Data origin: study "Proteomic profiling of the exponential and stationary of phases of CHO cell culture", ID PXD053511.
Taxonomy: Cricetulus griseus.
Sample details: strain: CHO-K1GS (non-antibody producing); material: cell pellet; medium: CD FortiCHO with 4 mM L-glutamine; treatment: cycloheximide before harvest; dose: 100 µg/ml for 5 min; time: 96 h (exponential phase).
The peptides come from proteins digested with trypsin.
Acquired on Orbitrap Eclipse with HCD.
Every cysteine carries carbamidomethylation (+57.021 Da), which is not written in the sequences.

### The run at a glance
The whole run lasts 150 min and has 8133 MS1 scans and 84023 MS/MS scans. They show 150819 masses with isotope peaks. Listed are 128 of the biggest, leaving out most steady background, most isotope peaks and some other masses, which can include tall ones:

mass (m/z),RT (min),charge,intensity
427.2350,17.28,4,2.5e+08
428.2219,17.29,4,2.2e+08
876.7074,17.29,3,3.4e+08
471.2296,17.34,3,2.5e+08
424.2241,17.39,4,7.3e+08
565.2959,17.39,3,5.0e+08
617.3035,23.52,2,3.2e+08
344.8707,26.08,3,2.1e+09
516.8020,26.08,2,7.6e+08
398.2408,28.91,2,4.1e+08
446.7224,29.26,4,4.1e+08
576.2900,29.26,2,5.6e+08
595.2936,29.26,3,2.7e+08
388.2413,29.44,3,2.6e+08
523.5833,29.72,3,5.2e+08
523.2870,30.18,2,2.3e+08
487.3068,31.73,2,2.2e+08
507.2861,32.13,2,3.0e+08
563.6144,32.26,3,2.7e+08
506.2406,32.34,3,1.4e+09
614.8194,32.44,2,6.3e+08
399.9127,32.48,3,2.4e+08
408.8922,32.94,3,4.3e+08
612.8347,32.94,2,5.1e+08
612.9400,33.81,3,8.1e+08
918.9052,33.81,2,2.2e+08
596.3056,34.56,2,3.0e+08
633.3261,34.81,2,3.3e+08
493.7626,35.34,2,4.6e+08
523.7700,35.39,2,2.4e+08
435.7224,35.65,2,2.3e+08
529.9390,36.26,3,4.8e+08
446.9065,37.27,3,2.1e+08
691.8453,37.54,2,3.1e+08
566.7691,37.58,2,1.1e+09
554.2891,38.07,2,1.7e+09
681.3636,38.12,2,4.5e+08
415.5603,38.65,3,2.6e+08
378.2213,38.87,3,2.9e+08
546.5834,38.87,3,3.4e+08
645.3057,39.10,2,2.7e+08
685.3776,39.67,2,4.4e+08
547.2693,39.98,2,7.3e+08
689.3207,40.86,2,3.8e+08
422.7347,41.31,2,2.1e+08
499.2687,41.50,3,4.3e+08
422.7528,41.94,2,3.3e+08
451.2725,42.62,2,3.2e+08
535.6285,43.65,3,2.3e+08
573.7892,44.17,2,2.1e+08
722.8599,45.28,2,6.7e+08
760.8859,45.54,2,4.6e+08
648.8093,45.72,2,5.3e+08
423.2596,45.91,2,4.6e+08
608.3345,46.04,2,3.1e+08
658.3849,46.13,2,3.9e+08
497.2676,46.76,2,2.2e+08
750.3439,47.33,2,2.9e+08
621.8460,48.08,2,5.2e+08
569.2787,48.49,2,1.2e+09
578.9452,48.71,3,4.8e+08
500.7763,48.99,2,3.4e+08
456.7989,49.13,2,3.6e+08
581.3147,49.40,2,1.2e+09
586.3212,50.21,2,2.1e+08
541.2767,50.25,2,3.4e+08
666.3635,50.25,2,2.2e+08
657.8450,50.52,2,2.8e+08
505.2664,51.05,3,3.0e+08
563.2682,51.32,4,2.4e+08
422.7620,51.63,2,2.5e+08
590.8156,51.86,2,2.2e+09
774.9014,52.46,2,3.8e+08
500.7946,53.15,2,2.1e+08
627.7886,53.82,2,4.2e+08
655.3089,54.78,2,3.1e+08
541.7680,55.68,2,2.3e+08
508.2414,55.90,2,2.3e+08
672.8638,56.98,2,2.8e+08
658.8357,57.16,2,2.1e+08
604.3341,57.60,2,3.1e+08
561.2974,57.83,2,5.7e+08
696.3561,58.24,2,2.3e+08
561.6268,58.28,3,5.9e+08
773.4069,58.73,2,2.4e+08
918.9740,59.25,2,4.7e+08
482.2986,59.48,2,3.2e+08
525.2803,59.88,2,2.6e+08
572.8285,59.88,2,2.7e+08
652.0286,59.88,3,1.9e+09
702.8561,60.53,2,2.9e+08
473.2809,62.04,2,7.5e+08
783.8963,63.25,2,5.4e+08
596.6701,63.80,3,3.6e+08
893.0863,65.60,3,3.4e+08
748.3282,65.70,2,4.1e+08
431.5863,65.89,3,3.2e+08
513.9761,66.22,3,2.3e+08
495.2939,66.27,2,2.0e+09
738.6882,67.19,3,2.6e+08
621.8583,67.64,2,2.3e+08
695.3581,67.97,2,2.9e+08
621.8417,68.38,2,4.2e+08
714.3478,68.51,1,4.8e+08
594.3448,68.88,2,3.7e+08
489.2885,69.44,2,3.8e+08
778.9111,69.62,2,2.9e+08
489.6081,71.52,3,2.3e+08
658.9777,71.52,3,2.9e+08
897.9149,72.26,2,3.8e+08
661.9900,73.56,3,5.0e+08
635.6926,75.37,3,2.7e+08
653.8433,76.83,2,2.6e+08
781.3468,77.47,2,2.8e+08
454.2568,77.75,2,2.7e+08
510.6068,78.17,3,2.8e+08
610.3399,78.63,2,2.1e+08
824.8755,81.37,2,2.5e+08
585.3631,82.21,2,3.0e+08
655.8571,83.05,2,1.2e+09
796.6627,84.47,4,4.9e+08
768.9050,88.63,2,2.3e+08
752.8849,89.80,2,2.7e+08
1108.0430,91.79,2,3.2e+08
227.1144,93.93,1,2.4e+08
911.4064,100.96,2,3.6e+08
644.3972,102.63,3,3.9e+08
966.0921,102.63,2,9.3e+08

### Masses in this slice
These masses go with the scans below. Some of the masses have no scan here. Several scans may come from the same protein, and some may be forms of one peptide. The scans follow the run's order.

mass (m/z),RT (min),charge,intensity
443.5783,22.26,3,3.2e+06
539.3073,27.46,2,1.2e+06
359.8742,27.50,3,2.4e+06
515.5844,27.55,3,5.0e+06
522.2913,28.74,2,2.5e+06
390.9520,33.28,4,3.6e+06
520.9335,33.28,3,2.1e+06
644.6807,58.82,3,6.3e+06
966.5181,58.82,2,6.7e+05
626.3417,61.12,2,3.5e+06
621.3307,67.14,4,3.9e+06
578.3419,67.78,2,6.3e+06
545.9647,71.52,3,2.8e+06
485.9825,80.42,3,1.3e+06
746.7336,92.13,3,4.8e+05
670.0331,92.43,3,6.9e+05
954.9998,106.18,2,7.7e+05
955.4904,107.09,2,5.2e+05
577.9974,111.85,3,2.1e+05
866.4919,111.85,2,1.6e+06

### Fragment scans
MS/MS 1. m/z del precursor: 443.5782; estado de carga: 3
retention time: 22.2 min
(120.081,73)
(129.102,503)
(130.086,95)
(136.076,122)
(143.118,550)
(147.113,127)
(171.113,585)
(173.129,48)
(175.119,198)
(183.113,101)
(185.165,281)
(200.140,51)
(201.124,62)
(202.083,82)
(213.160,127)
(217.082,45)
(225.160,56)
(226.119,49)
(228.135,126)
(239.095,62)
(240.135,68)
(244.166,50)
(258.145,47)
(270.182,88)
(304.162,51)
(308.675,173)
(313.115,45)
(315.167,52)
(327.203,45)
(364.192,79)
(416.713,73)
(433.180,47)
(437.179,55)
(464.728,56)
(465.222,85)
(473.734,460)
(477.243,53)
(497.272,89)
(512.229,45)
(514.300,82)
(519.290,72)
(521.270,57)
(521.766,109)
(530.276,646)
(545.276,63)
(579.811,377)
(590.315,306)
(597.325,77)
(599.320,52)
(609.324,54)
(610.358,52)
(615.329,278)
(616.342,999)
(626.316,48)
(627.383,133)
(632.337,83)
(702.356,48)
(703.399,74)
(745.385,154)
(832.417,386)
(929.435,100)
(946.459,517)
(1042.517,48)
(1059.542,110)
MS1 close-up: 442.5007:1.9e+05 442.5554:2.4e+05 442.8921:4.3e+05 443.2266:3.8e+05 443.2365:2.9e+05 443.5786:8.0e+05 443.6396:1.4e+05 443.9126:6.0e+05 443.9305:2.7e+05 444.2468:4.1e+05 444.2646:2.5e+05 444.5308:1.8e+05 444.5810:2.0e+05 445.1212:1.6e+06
Peaks accounted for: 143.118 (a2); 171.113 (b2); 175.119 (y1); 185.165 (int(VL-CO)); 200.140 (int(LN-CO)); 202.083 (int(NS)); 213.160 (int(VL)); 217.082 (int(SE)); 228.135 (int(LN)); 240.135 (int(KE-H2O)); 258.145 (int(KE)); 270.182 (b3); 304.162 (y2); 308.675 (y5^2); 315.167 (int(LNS)); 327.203 (int(VLN)); 364.192 (y6-H2O^2); 416.713 (y7^2); 464.728 (y8-H2O^2); 465.222 (y8-NH3^2); 473.734 (y8^2); 519.290 (y4); 521.270 (y9-H2O^2); 521.766 (y9-NH3^2); 530.276 (y9^2); 579.811 (y10^2); 599.320 (y5-NH3); 615.329 (y11^2); 616.342 (y5); 745.385 (y6); 832.417 (y7); 929.435 (y8-NH3); 946.459 (y8); 1042.517 (y9-NH3); 1059.542 (y9)
Potential peptides:
1. VAVLNSEPSKER (0.99)
Protein: Protein RRP5 homolog (Pdcd11, A0A061IFF9)

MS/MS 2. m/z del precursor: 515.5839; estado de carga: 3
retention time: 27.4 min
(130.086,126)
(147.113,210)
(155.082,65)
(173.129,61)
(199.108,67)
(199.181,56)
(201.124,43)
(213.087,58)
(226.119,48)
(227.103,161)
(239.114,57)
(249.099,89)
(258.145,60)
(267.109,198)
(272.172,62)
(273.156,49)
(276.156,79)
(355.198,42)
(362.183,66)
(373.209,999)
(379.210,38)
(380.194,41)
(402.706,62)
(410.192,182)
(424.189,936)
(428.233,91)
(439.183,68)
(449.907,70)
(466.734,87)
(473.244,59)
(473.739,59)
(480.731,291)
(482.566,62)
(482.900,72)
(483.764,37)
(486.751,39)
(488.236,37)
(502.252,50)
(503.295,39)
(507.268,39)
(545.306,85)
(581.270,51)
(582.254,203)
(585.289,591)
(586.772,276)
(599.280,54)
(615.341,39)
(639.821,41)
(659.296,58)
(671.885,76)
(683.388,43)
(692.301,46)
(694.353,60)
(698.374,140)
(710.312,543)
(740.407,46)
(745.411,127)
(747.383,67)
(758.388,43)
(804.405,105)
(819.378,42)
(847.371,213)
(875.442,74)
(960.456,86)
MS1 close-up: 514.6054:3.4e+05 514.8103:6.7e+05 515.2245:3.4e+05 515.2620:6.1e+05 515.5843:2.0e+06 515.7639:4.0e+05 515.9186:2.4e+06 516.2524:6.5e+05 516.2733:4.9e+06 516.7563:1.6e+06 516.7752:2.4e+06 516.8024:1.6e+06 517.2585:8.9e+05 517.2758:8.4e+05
Peaks accounted for: 130.086 (y1-NH3); 147.113 (y1); 173.129 (int(LS-CO)); 199.108 (int(PE-CO)); 201.124 (int(LS)); 213.087 (int(PD)); 227.103 (int(PE)); 239.114 (a2); 249.099 (b2-H2O); 258.145 (y2-H2O); 267.109 (b2); 276.156 (y2); 355.198 (y3-H2O); 362.183 (b3-H2O); 373.209 (y3); 379.210 (int(QHI)); 380.194 (b3); 424.189 (b7^2); 439.183 (int(PDPE)); 473.244 (y8-H2O^2); 473.739 (y8-NH3^2); 480.731 (b8^2); 488.236 (y4); 582.254 (b5); 585.289 (y5); 586.772 (b10^2); 639.821 (y11^2); 692.301 (b6-H2O); 698.374 (y6); 710.312 (b6); 819.378 (a7); 847.371 (b7); 960.456 (b8)
Potential peptides:
1. HELSDQHIPDPEK (0.99)
Protein: Protein RRP5 homolog (Pdcd11, A0A061IFF9)

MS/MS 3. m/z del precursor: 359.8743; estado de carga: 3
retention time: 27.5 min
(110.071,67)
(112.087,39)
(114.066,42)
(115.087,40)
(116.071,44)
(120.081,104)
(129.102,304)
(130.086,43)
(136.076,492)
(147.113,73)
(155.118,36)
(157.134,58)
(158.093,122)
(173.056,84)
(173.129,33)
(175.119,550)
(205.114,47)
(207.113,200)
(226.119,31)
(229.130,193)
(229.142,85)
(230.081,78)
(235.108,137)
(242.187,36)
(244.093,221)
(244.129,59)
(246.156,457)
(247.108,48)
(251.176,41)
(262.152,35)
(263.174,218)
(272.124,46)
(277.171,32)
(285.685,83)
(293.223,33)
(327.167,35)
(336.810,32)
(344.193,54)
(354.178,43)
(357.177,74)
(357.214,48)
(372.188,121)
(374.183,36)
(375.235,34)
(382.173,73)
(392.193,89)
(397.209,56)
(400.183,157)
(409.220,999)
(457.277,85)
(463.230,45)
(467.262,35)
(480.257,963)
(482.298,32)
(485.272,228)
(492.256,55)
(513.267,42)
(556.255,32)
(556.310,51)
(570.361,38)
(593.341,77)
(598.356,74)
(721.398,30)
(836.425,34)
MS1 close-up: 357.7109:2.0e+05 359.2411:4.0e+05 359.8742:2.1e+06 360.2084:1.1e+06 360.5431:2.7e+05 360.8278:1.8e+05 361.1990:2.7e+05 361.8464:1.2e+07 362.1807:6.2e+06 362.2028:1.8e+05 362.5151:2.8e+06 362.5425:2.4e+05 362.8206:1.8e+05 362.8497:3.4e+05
Peaks accounted for: 112.087 (imm(R-NH3)); 136.076 (imm(Y)); 158.093 (y1-NH3); 173.056 (int(DG)); 175.119 (y1); 205.114 (y3^2); 207.113 (int(AY-CO)); 229.130 (y2-NH3); 235.108 (int(AY)); 242.187 (b2); 244.093 (int(DGA)); 244.129 (int(KD)); 246.156 (y2); 357.177 (int(DGAL)); 357.214 (b3); 372.188 (int(KDGA)); 392.193 (y3-NH3); 397.209 (b4-NH3); 409.220 (y3); 457.277 (a5); 463.230 (y4-NH3); 467.262 (b5-H2O); 480.257 (y4); 485.272 (b5); 570.361 (a6); 593.341 (y5); 598.356 (b6); 721.398 (y7); 836.425 (y8)
Potential peptides:
1. LKDGALAYAR (0.95)
Protein: Protein RRP5 homolog (Pdcd11, A0A061IFF9)

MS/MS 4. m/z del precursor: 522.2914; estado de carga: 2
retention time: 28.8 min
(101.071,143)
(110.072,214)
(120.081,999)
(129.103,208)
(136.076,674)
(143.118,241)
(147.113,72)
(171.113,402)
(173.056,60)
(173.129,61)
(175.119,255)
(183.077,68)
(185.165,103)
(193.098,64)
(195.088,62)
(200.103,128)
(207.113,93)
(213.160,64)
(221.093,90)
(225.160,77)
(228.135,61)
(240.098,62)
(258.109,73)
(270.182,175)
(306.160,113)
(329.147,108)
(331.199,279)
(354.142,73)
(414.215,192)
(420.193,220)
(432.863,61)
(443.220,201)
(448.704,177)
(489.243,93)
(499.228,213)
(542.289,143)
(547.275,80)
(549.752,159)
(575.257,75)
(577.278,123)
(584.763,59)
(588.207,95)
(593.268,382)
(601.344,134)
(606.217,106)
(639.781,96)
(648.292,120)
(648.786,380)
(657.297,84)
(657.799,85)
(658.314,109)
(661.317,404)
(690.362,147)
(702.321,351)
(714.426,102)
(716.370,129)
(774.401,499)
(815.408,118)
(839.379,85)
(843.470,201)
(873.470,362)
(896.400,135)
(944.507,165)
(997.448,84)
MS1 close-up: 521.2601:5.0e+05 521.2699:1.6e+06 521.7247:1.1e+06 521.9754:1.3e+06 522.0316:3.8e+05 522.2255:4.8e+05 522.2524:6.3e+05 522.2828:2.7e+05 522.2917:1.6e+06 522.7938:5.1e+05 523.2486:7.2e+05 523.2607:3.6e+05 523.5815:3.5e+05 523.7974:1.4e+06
Relative to scan 1, the neutral mass is about 285.14 Da lighter. The peaks in common include scan 1's b2 and b3. Moved by the same mass: scan 1's y5 to 331.199 (y3 here), y7 to 547.275 (y5 here), y8 to 661.317 (y6 here), y9 to 774.401 (y7 here).
Peaks accounted for: 129.103 (y1-H2O); 143.118 (a2); 147.113 (y1); 171.113 (b2); 270.182 (b3); 331.199 (y3); 547.275 (y5); 661.317 (y6); 774.401 (y7); 873.470 (y8); 944.507 (y9)
Potential peptides:
1. VAVLNSEPSK (0.99)
Protein: Protein RRP5 homolog (Pdcd11, A0A061IFF9)
Likely also present: YGDGGSSFQSTTGHCVHMR (4+, m/z 521.72): 175.119 (y1); 221.093 (b2); 306.160 (y2); 443.220 (y3); 542.289 (y4); 702.321 (y5); 839.379 (y6); 896.400 (y7); 997.448 (y8)

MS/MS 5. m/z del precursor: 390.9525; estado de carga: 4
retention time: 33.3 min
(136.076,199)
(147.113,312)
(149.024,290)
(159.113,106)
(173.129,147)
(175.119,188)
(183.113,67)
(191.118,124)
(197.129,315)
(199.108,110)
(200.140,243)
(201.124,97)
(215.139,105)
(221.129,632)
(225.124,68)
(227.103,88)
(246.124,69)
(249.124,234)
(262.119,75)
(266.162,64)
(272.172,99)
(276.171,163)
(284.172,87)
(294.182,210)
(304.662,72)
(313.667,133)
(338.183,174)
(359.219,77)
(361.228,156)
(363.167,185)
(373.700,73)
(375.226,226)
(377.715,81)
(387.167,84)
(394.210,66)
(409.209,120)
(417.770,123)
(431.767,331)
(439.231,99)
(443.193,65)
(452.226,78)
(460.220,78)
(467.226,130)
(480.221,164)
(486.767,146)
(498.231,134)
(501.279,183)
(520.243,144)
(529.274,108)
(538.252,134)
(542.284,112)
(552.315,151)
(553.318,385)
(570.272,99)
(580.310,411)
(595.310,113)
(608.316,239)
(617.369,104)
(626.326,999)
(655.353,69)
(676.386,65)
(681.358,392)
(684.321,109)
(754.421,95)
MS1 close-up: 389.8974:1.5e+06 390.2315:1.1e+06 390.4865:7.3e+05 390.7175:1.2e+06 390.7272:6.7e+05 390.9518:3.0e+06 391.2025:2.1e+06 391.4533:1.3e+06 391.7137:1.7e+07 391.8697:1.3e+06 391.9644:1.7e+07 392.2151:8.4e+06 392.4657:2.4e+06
Peaks accounted for: 147.113 (y1); 221.129 (a2); 249.124 (b2); 266.162 (y2-H2O); 284.172 (y2); 304.662 (y6-H2O^2); 313.667 (y6^2); 363.167 (b3); 377.715 (y7^2); 443.193 (b4-NH3); 460.220 (b4); 480.221 (int(PGSTH)); 486.767 (y9^2); 529.274 (y5); 542.284 (y10-H2O^2); 608.316 (y6-H2O); 626.326 (y6); 754.421 (y7)
Potential peptides:
1. TFNPEAFKPGSTHK (0.99)
Protein: Protein RRP5 homolog (Pdcd11, A0A061IFF9)

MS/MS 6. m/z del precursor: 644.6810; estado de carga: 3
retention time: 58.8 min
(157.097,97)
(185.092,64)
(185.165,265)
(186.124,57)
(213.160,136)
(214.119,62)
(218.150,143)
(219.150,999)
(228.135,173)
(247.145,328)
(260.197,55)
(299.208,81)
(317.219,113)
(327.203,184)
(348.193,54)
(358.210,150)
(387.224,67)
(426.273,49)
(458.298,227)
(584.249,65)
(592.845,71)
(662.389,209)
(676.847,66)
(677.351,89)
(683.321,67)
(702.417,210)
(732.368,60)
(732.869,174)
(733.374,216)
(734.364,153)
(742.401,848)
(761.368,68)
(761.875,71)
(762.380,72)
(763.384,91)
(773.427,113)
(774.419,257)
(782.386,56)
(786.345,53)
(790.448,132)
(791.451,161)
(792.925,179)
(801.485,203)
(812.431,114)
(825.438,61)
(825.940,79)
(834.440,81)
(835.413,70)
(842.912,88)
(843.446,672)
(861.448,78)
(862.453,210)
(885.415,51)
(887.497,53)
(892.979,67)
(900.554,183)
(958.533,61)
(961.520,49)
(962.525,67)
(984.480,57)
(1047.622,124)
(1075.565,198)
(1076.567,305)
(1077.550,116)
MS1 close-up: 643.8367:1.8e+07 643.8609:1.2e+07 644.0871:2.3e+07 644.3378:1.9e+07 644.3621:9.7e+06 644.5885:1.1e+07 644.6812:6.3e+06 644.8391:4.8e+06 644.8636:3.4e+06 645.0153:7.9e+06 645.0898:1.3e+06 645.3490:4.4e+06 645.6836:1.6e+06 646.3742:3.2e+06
Peaks accounted for: 185.092 (int(PS)); 218.150 (y2); 219.150 (a2); 247.145 (b2); 299.208 (y3-H2O); 317.219 (y3); 348.193 (b3); 584.249 (int(PSDHF)); 592.845 (y11^2); 683.321 (int(PSDHFV)); 702.417 (y7); 742.401 (y14^2); 792.925 (y15^2); 801.485 (y8); 834.440 (y16-H2O^2); 843.446 (y16^2); 885.415 (b8); 892.979 (y17^2); 900.554 (y9); 1047.622 (y10)
Potential peptides:
1. FVTTPSDHFVVGQTVVAK (0.99)
Protein: Protein RRP5 homolog (Pdcd11, A0A061IFF9)
Likely also present: VGAVDADKHQSLGGQYGVQGFPTIK (4+, m/z 643.84): 157.097 (b2); 228.135 (b3); 260.197 (y2); 327.203 (b4); 458.298 (y4); 662.389 (y6); 790.448 (y7)

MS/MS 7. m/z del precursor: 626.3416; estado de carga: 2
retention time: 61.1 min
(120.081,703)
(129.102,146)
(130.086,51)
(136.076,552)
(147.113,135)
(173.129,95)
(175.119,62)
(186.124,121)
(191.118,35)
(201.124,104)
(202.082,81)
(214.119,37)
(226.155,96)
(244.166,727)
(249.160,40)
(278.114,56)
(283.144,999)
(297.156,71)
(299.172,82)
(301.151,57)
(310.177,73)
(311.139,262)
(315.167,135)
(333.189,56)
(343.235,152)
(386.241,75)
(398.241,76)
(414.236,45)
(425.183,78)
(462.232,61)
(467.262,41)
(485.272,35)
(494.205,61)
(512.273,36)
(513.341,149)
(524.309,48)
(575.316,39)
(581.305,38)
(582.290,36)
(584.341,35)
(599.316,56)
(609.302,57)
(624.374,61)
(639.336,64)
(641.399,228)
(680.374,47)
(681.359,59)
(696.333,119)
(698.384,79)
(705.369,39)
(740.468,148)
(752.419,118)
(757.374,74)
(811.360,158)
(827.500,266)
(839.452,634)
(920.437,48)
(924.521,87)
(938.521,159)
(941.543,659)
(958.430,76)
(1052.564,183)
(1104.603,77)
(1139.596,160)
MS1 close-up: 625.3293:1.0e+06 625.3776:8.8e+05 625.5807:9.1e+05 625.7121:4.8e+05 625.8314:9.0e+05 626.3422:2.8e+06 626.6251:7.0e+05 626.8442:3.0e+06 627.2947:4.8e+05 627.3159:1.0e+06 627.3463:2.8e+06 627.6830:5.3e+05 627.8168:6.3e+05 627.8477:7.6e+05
Peaks accounted for: 120.081 (imm(F)); 129.102 (y1-H2O); 130.086 (y1-NH3); 136.076 (imm(Y)); 147.113 (y1); 202.082 (int(NS)); 226.155 (y2-H2O); 244.166 (y2); 278.114 (int(YN)); 283.144 (a2); 299.172 (int(QGL)); 301.151 (int(NSV)); 311.139 (b2); 343.235 (y3); 398.241 (int(VQGL)); 425.183 (b3); 494.205 (b4-H2O); 513.341 (y5); 624.374 (y6-NH3); 641.399 (y6); 740.468 (y7); 827.500 (y8); 924.521 (y9-NH3); 941.543 (y9); 1104.603 (y10)
Potential peptides:
1. FYNSVQGLVPK (0.99)
Protein: Protein RRP5 homolog (Pdcd11, A0A061IFF9)
Likely also present: LSNVSLDTIYK (2+, m/z 626.84): 201.124 (b2); 310.177 (y2); 315.167 (b3); 414.236 (b4); 524.309 (y4); 639.336 (y5); 752.419 (y6); 839.452 (y7); 938.521 (y8); 1052.564 (y9); 1139.596 (y10)

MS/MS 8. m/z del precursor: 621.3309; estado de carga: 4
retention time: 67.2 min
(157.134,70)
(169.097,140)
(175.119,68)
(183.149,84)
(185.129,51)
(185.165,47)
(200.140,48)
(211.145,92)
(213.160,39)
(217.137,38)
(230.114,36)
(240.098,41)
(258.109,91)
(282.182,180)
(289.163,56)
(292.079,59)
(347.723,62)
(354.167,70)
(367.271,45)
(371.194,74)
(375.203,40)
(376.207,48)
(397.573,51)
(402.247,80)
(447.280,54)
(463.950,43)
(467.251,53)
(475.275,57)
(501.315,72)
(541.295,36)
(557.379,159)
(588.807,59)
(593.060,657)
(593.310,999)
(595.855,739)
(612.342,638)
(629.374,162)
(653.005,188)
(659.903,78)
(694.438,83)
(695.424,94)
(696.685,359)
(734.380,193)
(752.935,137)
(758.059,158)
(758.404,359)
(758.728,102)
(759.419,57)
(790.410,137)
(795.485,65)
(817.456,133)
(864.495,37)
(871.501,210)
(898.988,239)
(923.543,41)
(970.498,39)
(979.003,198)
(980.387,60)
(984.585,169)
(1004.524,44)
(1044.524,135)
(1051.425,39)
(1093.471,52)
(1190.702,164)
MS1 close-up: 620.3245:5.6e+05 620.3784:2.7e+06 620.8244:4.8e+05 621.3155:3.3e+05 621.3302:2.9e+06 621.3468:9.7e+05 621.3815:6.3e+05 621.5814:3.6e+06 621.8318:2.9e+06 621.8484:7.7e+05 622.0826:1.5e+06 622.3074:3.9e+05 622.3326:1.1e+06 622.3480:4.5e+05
Peaks accounted for: 157.134 (int(AI-CO)); 169.097 (int(PA)); 175.119 (y1); 183.149 (a2); 185.129 (int(AI)); 185.165 (int(VI-CO)); 200.140 (int(AK)); 211.145 (b2); 213.160 (int(VI)); 230.114 (int(QT)); 282.182 (b3); 292.079 (int(MC)); 347.723 (y6^2); 397.573 (y11^3); 463.950 (y13^3); 557.379 (y5); 593.060 (y21^4); 593.310 (y21^4 isotope); 595.855 (y11^2); 653.005 (y17^3); 659.903 (y12^2); 694.438 (y6); 695.424 (y13^2); 696.685 (y18^3); 734.380 (y19^3); 752.935 (y14^2); 758.059 (y20^3); 790.410 (y21^3); 795.485 (y7); 817.456 (y15^2); 898.988 (y16^2); 923.543 (y8); 970.498 (y17-NH3^2); 979.003 (y17^2); 1044.524 (y18^2); 1093.471 (b9); 1190.702 (y11)
Potential peptides:
1. LPAIMCYEDAKPGLQTHGVIIR (0.99)
Protein: Protein RRP5 homolog (Pdcd11, A0A061IFF9)
Likely also present: QEILEQVLNR (2+, m/z 621.35): 258.109 (b2); 289.163 (y2); 371.194 (b3); 402.247 (y3); 501.315 (y4); 629.374 (y5); 871.501 (y7); 984.585 (y8)

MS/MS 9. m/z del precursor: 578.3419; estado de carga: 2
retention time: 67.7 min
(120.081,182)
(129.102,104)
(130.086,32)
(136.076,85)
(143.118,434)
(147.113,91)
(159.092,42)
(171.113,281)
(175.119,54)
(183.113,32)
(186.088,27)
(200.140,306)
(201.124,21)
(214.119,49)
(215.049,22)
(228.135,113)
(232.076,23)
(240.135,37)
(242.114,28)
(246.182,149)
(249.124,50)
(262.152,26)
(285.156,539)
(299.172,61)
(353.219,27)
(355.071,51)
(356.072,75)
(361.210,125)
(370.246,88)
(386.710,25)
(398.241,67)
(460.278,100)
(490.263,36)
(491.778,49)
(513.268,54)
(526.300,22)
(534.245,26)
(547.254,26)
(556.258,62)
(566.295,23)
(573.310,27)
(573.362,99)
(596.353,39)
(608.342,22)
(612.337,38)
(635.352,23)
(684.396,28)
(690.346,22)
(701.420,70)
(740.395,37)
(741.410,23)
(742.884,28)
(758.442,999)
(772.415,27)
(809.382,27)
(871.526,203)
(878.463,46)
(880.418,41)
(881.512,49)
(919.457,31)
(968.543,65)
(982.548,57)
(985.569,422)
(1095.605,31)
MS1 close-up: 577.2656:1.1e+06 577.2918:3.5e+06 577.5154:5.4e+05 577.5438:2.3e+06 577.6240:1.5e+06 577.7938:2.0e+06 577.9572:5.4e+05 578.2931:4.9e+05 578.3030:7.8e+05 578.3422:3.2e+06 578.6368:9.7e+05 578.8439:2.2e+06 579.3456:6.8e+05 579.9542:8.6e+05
Peaks accounted for: 129.102 (y1-H2O); 130.086 (y1-NH3); 143.118 (a2); 147.113 (y1); 171.113 (b2); 186.088 (int(GQ)); 200.140 (int(NI-CO)); 214.119 (int(VN)); 228.135 (int(NI)); 246.182 (y2); 285.156 (b3); 299.172 (int(IGQ)); 361.210 (y3); 370.246 (a4); 398.241 (b4); 460.278 (y4); 566.295 (b6-NH3); 573.362 (y5); 684.396 (y6-NH3); 701.420 (y6); 741.410 (y7-NH3); 758.442 (y7); 871.526 (y8); 968.543 (y9-NH3); 985.569 (y9)
Potential peptides:
1. AVNIGQLVDVK (0.99)
Protein: Protein RRP5 homolog (Pdcd11, A0A061IFF9)

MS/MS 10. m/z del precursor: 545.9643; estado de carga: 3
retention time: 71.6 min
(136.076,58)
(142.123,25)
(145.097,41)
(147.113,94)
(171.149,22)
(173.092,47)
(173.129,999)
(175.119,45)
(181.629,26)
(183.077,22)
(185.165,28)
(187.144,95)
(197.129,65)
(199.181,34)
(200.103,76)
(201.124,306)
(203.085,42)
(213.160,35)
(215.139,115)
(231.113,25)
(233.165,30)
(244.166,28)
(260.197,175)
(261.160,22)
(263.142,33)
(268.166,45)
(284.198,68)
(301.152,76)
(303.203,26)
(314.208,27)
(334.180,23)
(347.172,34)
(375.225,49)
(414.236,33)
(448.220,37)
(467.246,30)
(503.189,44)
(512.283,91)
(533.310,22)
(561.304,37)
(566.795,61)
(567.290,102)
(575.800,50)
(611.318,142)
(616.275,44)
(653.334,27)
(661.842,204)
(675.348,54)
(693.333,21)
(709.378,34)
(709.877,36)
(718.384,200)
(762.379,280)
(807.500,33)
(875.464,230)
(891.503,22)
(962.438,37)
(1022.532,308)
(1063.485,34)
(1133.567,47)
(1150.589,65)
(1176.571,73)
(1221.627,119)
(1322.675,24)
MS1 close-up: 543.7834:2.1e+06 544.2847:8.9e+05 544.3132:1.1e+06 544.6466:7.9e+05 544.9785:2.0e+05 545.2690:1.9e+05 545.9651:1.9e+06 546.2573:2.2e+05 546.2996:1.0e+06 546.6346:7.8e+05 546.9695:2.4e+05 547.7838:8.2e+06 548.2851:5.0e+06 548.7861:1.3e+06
Peaks accounted for: 136.076 (imm(Y)); 145.097 (int(TA-CO)); 147.113 (y1); 173.092 (int(TA)); 173.129 (a2); 187.144 (int(IT-CO)); 197.129 (int(IT-H2O)); 200.103 (int(AQ)); 201.124 (b2); 215.139 (int(IT)); 233.165 (int(FL-CO)); 260.197 (y2); 261.160 (int(FL)); 301.152 (int(TAQ)); 314.208 (b3); 347.172 (int(AQF)); 375.225 (y3); 414.236 (int(ITAQ)); 448.220 (int(TAQF)); 503.189 (int(SYHD)); 512.283 (y4); 566.795 (y9-H2O^2); 567.290 (y9-NH3^2); 575.800 (y9^2); 611.318 (y10^2); 653.334 (y11-NH3^2); 661.842 (y11^2); 675.348 (y5); 709.378 (y12-H2O^2); 709.877 (y12-NH3^2); 718.384 (y12^2); 762.379 (y6); 875.464 (y7); 1022.532 (y8); 1133.567 (y9-NH3); 1150.589 (y9); 1221.627 (y10); 1322.675 (y11)
Potential peptides:
1. SIITAQFLSYHDIK (0.99)
Protein: Protein RRP5 homolog (Pdcd11, A0A061IFF9)

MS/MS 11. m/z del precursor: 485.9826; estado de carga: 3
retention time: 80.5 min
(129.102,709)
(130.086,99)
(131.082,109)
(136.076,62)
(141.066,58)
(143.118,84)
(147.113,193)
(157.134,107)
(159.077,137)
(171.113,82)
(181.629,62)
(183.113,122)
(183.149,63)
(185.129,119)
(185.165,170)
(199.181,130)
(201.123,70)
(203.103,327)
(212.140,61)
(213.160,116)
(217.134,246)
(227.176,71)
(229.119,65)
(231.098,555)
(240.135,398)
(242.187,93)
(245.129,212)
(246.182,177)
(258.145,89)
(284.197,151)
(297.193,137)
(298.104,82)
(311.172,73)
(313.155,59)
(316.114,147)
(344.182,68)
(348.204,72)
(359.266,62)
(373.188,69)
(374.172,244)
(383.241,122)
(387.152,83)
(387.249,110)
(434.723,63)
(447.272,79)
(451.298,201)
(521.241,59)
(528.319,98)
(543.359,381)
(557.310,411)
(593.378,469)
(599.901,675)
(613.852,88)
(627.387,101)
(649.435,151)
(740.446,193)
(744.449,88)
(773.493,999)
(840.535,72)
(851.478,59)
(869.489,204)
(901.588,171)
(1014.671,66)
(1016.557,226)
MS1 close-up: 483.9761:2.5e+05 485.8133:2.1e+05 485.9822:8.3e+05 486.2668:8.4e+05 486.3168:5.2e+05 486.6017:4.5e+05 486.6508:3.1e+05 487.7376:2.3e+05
Peaks accounted for: 129.102 (y1-H2O); 130.086 (y1-NH3); 131.082 (a2); 141.066 (b2-H2O); 147.113 (y1); 159.077 (b2); 240.135 (b3-H2O); 246.182 (y2); 258.145 (b3); 284.197 (int(VLA)); 359.266 (y3); 387.249 (y7^2); 451.298 (y8^2); 528.319 (int(PFGIL)); 543.359 (y10^2); 599.901 (y11^2); 627.387 (int(PFGILV)); 649.435 (y12^2); 773.493 (y7); 901.588 (y8); 1014.671 (y9)
Potential peptides:
1. GTVLAIKPFGILVK (0.99)
Protein: Protein RRP5 homolog (Pdcd11, A0A061IFF9)

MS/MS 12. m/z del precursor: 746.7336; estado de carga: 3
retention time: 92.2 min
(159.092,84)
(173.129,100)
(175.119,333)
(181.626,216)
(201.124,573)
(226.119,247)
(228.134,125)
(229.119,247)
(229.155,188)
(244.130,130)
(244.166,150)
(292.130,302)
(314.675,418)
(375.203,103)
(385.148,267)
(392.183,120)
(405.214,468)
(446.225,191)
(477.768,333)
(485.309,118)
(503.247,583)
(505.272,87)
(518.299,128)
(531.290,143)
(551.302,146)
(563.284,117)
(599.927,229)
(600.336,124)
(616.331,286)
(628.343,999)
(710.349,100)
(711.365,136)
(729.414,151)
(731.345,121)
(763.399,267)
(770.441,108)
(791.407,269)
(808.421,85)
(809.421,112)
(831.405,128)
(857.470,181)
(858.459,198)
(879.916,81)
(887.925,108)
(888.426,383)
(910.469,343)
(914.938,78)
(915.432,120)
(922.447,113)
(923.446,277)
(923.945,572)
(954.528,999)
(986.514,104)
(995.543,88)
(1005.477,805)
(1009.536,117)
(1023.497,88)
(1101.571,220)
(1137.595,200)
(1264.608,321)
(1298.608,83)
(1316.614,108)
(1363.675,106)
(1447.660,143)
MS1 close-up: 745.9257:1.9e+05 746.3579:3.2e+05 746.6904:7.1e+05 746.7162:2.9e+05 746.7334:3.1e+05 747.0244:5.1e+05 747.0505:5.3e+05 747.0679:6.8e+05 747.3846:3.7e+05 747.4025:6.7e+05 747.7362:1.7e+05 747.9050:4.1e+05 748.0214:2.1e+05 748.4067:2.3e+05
Peaks accounted for: 173.129 (a2); 201.124 (b2); 244.166 (y2); 375.203 (int(FVQ)); 477.768 (y10^2); 485.309 (y5); 505.272 (b9^2); 551.302 (y11^2); 600.336 (y6); 763.399 (b7); 770.441 (y8); 857.470 (y9); 910.469 (b8); 954.528 (y10); 1009.536 (b9); 1137.595 (b10)
Potential peptides:
1. SIKDYGVFVQFPSGLN[Deamidated]GLAPK (0.99)
Protein: Protein RRP5 homolog (Pdcd11, A0A061IFF9)

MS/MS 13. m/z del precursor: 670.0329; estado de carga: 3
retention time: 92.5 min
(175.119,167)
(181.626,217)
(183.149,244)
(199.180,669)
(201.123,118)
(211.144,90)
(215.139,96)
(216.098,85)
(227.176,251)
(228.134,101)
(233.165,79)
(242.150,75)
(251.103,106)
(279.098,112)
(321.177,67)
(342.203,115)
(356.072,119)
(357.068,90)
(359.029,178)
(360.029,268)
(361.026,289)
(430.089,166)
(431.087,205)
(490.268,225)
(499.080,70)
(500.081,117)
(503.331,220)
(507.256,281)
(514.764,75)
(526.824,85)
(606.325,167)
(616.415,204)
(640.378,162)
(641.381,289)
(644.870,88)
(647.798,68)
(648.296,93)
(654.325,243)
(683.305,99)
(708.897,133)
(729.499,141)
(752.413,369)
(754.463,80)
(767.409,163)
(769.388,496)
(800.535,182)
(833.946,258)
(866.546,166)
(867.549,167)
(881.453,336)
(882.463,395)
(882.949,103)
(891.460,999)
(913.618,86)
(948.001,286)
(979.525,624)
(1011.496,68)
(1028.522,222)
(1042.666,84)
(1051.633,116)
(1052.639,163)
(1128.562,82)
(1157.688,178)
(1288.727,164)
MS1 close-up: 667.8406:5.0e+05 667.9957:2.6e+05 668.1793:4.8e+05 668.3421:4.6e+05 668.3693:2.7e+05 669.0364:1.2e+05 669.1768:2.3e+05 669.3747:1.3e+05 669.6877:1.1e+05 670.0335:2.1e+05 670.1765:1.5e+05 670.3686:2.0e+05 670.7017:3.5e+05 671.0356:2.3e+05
Peaks accounted for: 199.180 (a2); 227.176 (b2); 342.203 (b3); 503.331 (y4); 616.415 (y5); 644.870 (y11^2); 708.897 (y12^2); 729.499 (y6); 752.413 (y13^2); 800.535 (y7); 833.946 (y14^2); 882.949 (y15-NH3^2); 891.460 (y15^2); 913.618 (y8); 948.001 (y16^2); 1042.666 (y9); 1157.688 (y10); 1288.727 (y11)
Potential peptides:
1. IIDYSQMDELALLSLRK (0.99)
Protein: Protein RRP5 homolog (Pdcd11, A0A061IFF9)

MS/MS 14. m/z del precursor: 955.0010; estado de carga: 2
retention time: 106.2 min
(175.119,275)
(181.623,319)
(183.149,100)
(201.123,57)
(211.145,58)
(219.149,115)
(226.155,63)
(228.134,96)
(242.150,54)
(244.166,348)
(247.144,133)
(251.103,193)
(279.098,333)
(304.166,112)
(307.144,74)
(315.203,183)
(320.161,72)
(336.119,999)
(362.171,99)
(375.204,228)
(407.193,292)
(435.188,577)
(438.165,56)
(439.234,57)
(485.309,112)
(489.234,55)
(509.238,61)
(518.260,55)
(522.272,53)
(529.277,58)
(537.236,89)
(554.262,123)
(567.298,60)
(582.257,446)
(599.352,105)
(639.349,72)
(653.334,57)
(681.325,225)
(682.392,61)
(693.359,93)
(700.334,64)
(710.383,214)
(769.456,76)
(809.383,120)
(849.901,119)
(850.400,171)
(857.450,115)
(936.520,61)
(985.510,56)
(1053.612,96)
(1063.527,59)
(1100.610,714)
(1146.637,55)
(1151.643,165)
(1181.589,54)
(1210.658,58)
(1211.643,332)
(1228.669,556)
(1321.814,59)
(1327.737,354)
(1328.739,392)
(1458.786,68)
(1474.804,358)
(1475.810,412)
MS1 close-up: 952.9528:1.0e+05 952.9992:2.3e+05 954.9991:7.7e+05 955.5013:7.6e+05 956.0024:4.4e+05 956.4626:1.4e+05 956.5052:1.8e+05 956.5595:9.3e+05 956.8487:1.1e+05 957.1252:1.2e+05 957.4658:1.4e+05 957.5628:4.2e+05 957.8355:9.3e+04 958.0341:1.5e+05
Peaks accounted for: 219.149 (int(VF-CO)); 226.155 (y2-H2O); 228.134 (int(VQ)); 242.150 (int(GLA)); 244.166 (y2); 247.144 (int(VF)); 251.103 (a2); 279.098 (b2); 304.166 (int(GVF)); 315.203 (y3); 320.161 (int(YGV)); 336.119 (b3); 375.204 (int(FVQ)); 407.193 (a4); 435.188 (b4); 485.309 (y5); 522.272 (int(FVQF)); 554.262 (a5); 582.257 (b5); 599.352 (y6); 653.334 (a6); 681.325 (b6); 769.456 (y8); 809.383 (b7); 936.520 (y10-NH3); 1100.610 (y11); 1210.658 (y12-H2O); 1211.643 (y12-NH3); 1228.669 (y12); 1327.737 (y13); 1328.739 (y13 isotope); 1474.804 (y14); 1475.810 (y14 isotope)
Potential peptides:
1. DYGVFVQFPSGLNGLAPK (0.99)
Protein: Protein RRP5 homolog (Pdcd11, A0A061IFF9)

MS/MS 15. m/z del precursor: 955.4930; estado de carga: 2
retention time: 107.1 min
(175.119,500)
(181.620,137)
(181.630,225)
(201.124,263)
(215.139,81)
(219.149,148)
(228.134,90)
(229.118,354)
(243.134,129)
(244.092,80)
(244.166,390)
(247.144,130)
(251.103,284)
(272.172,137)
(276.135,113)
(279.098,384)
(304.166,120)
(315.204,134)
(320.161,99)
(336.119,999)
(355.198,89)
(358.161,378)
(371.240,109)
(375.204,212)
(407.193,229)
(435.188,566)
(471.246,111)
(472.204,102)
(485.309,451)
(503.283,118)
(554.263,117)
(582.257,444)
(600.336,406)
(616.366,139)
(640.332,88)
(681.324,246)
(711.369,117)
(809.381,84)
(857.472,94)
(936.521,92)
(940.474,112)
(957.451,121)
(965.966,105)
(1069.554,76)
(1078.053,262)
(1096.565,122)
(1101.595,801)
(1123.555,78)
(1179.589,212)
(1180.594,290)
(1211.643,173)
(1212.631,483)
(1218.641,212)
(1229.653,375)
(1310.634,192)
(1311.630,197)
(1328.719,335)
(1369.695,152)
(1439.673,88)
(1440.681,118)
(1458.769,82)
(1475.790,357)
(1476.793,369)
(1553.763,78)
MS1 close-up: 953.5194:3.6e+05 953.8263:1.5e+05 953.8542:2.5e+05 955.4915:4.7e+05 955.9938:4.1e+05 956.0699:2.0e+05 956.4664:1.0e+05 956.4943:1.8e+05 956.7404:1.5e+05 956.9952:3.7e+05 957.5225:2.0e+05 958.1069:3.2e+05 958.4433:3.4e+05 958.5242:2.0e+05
Relative to scan 14, this peptide measures about 0.98 Da heavier. Shared peaks include that scan's b3, b4, b5, b6, b7, y2, y3 and y5. Shifted by that mass: scan 14's y6 to 600.336, y11 to 1101.595, y12 to 1229.653, y13 to 1328.719, y14 to 1475.790.
Peaks accounted for: 201.124 (int(LN[Deamidated]-CO)); 219.149 (int(VF-CO)); 228.134 (int(VQ)); 229.118 (int(LN[Deamidated])); 244.166 (y2); 247.144 (int(VF)); 251.103 (a2); 276.135 (int(QF)); 279.098 (b2); 304.166 (int(GVF)); 315.204 (y3); 320.161 (int(YGV)); 336.119 (b3); 355.198 (int(PSGL)); 375.204 (int(FVQ)); 407.193 (a4); 435.188 (b4); 485.309 (y5); 554.263 (a5); 582.257 (b5); 600.336 (y6); 681.324 (b6); 809.381 (b7); 857.472 (y9); 936.521 (y10-H2O); 1101.595 (y11); 1211.643 (y12-H2O); 1212.631 (y12-NH3); 1229.653 (y12); 1310.634 (b12); 1311.630 (b12 isotope); 1328.719 (y13); 1458.769 (y14-NH3); 1475.790 (y14); 1476.793 (y14 isotope)
Potential peptides:
1. DYGVFVQFPSGLN[Deamidated]GLAPK (0.99)
Protein: Protein RRP5 homolog (Pdcd11, A0A061IFF9)

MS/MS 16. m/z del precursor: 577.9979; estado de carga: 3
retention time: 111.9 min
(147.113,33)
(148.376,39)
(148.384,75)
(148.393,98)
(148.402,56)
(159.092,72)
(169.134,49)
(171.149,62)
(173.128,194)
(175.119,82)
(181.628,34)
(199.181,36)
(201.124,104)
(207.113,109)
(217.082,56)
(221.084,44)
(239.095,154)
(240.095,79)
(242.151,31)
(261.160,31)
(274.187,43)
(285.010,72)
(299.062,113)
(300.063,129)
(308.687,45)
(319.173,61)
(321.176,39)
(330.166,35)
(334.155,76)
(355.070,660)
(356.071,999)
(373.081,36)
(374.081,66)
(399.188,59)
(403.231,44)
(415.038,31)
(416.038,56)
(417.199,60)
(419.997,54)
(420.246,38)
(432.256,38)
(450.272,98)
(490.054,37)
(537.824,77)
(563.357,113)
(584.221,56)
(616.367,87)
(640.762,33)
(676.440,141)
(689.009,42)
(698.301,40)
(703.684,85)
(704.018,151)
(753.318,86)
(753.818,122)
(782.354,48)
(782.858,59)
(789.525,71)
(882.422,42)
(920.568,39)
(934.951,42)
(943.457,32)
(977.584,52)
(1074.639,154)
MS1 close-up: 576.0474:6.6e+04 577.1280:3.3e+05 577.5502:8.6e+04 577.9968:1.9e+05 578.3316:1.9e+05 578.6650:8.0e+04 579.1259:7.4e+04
Peaks accounted for: 147.113 (y1); 173.128 (a2); 201.124 (b2); 330.166 (int(LSE)); 399.188 (b4-H2O); 417.199 (b4); 450.272 (y4); 537.824 (y10^2); 563.357 (y5); 676.440 (y6); 789.525 (y7); 920.568 (y8); 943.457 (b9); 977.584 (y9); 1074.639 (y10)
Potential peptides:
1. SLSEIQPGMLLIGFVK (0.99)
Protein: Protein RRP5 homolog (Pdcd11, A0A061IFF9)

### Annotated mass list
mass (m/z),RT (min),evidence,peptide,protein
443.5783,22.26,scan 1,VAVLNSEPSKER,Pdcd11
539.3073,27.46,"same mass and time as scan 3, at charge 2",LKDGALAYAR,Pdcd11
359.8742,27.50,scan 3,LKDGALAYAR,Pdcd11
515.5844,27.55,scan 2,HELSDQHIPDPEK,Pdcd11
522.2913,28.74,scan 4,VAVLNSEPSK,Pdcd11
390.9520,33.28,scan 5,TFNPEAFKPGSTHK,Pdcd11
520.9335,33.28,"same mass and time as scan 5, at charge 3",TFNPEAFKPGSTHK,Pdcd11
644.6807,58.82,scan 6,FVTTPSDHFVVGQTVVAK,Pdcd11
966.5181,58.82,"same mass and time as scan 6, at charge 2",FVTTPSDHFVVGQTVVAK,Pdcd11
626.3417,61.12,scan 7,FYNSVQGLVPK,Pdcd11
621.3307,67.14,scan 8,LPAIMCYEDAKPGLQTHGVIIR,Pdcd11
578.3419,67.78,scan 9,AVNIGQLVDVK,Pdcd11
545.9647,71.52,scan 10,SIITAQFLSYHDIK,Pdcd11
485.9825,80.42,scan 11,GTVLAIKPFGILVK,Pdcd11
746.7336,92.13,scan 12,SIKDYGVFVQFPSGLN[Deamidated]GLAPK,Pdcd11
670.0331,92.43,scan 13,IIDYSQMDELALLSLRK,Pdcd11
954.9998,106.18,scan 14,DYGVFVQFPSGLNGLAPK,Pdcd11
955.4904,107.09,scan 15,DYGVFVQFPSGLN[Deamidated]GLAPK,Pdcd11
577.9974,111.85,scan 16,SLSEIQPGMLLIGFVK,Pdcd11
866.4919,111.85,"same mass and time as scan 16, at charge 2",SLSEIQPGMLLIGFVK,Pdcd11

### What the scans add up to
- Scans 1, 2, 3, 4, 5, 6, 7, 8, 9, 10, 11, 12, 13, 14, 15 and 16: 15 peptides of Protein RRP5 homolog (Pdcd11, A0A061IFF9). These scans cover residues 386-395, 405-418, 421-451, 458-471, 530-551, 561-584, 594-605, 632-642, 722-758 and 765-782 of its 1870 residues.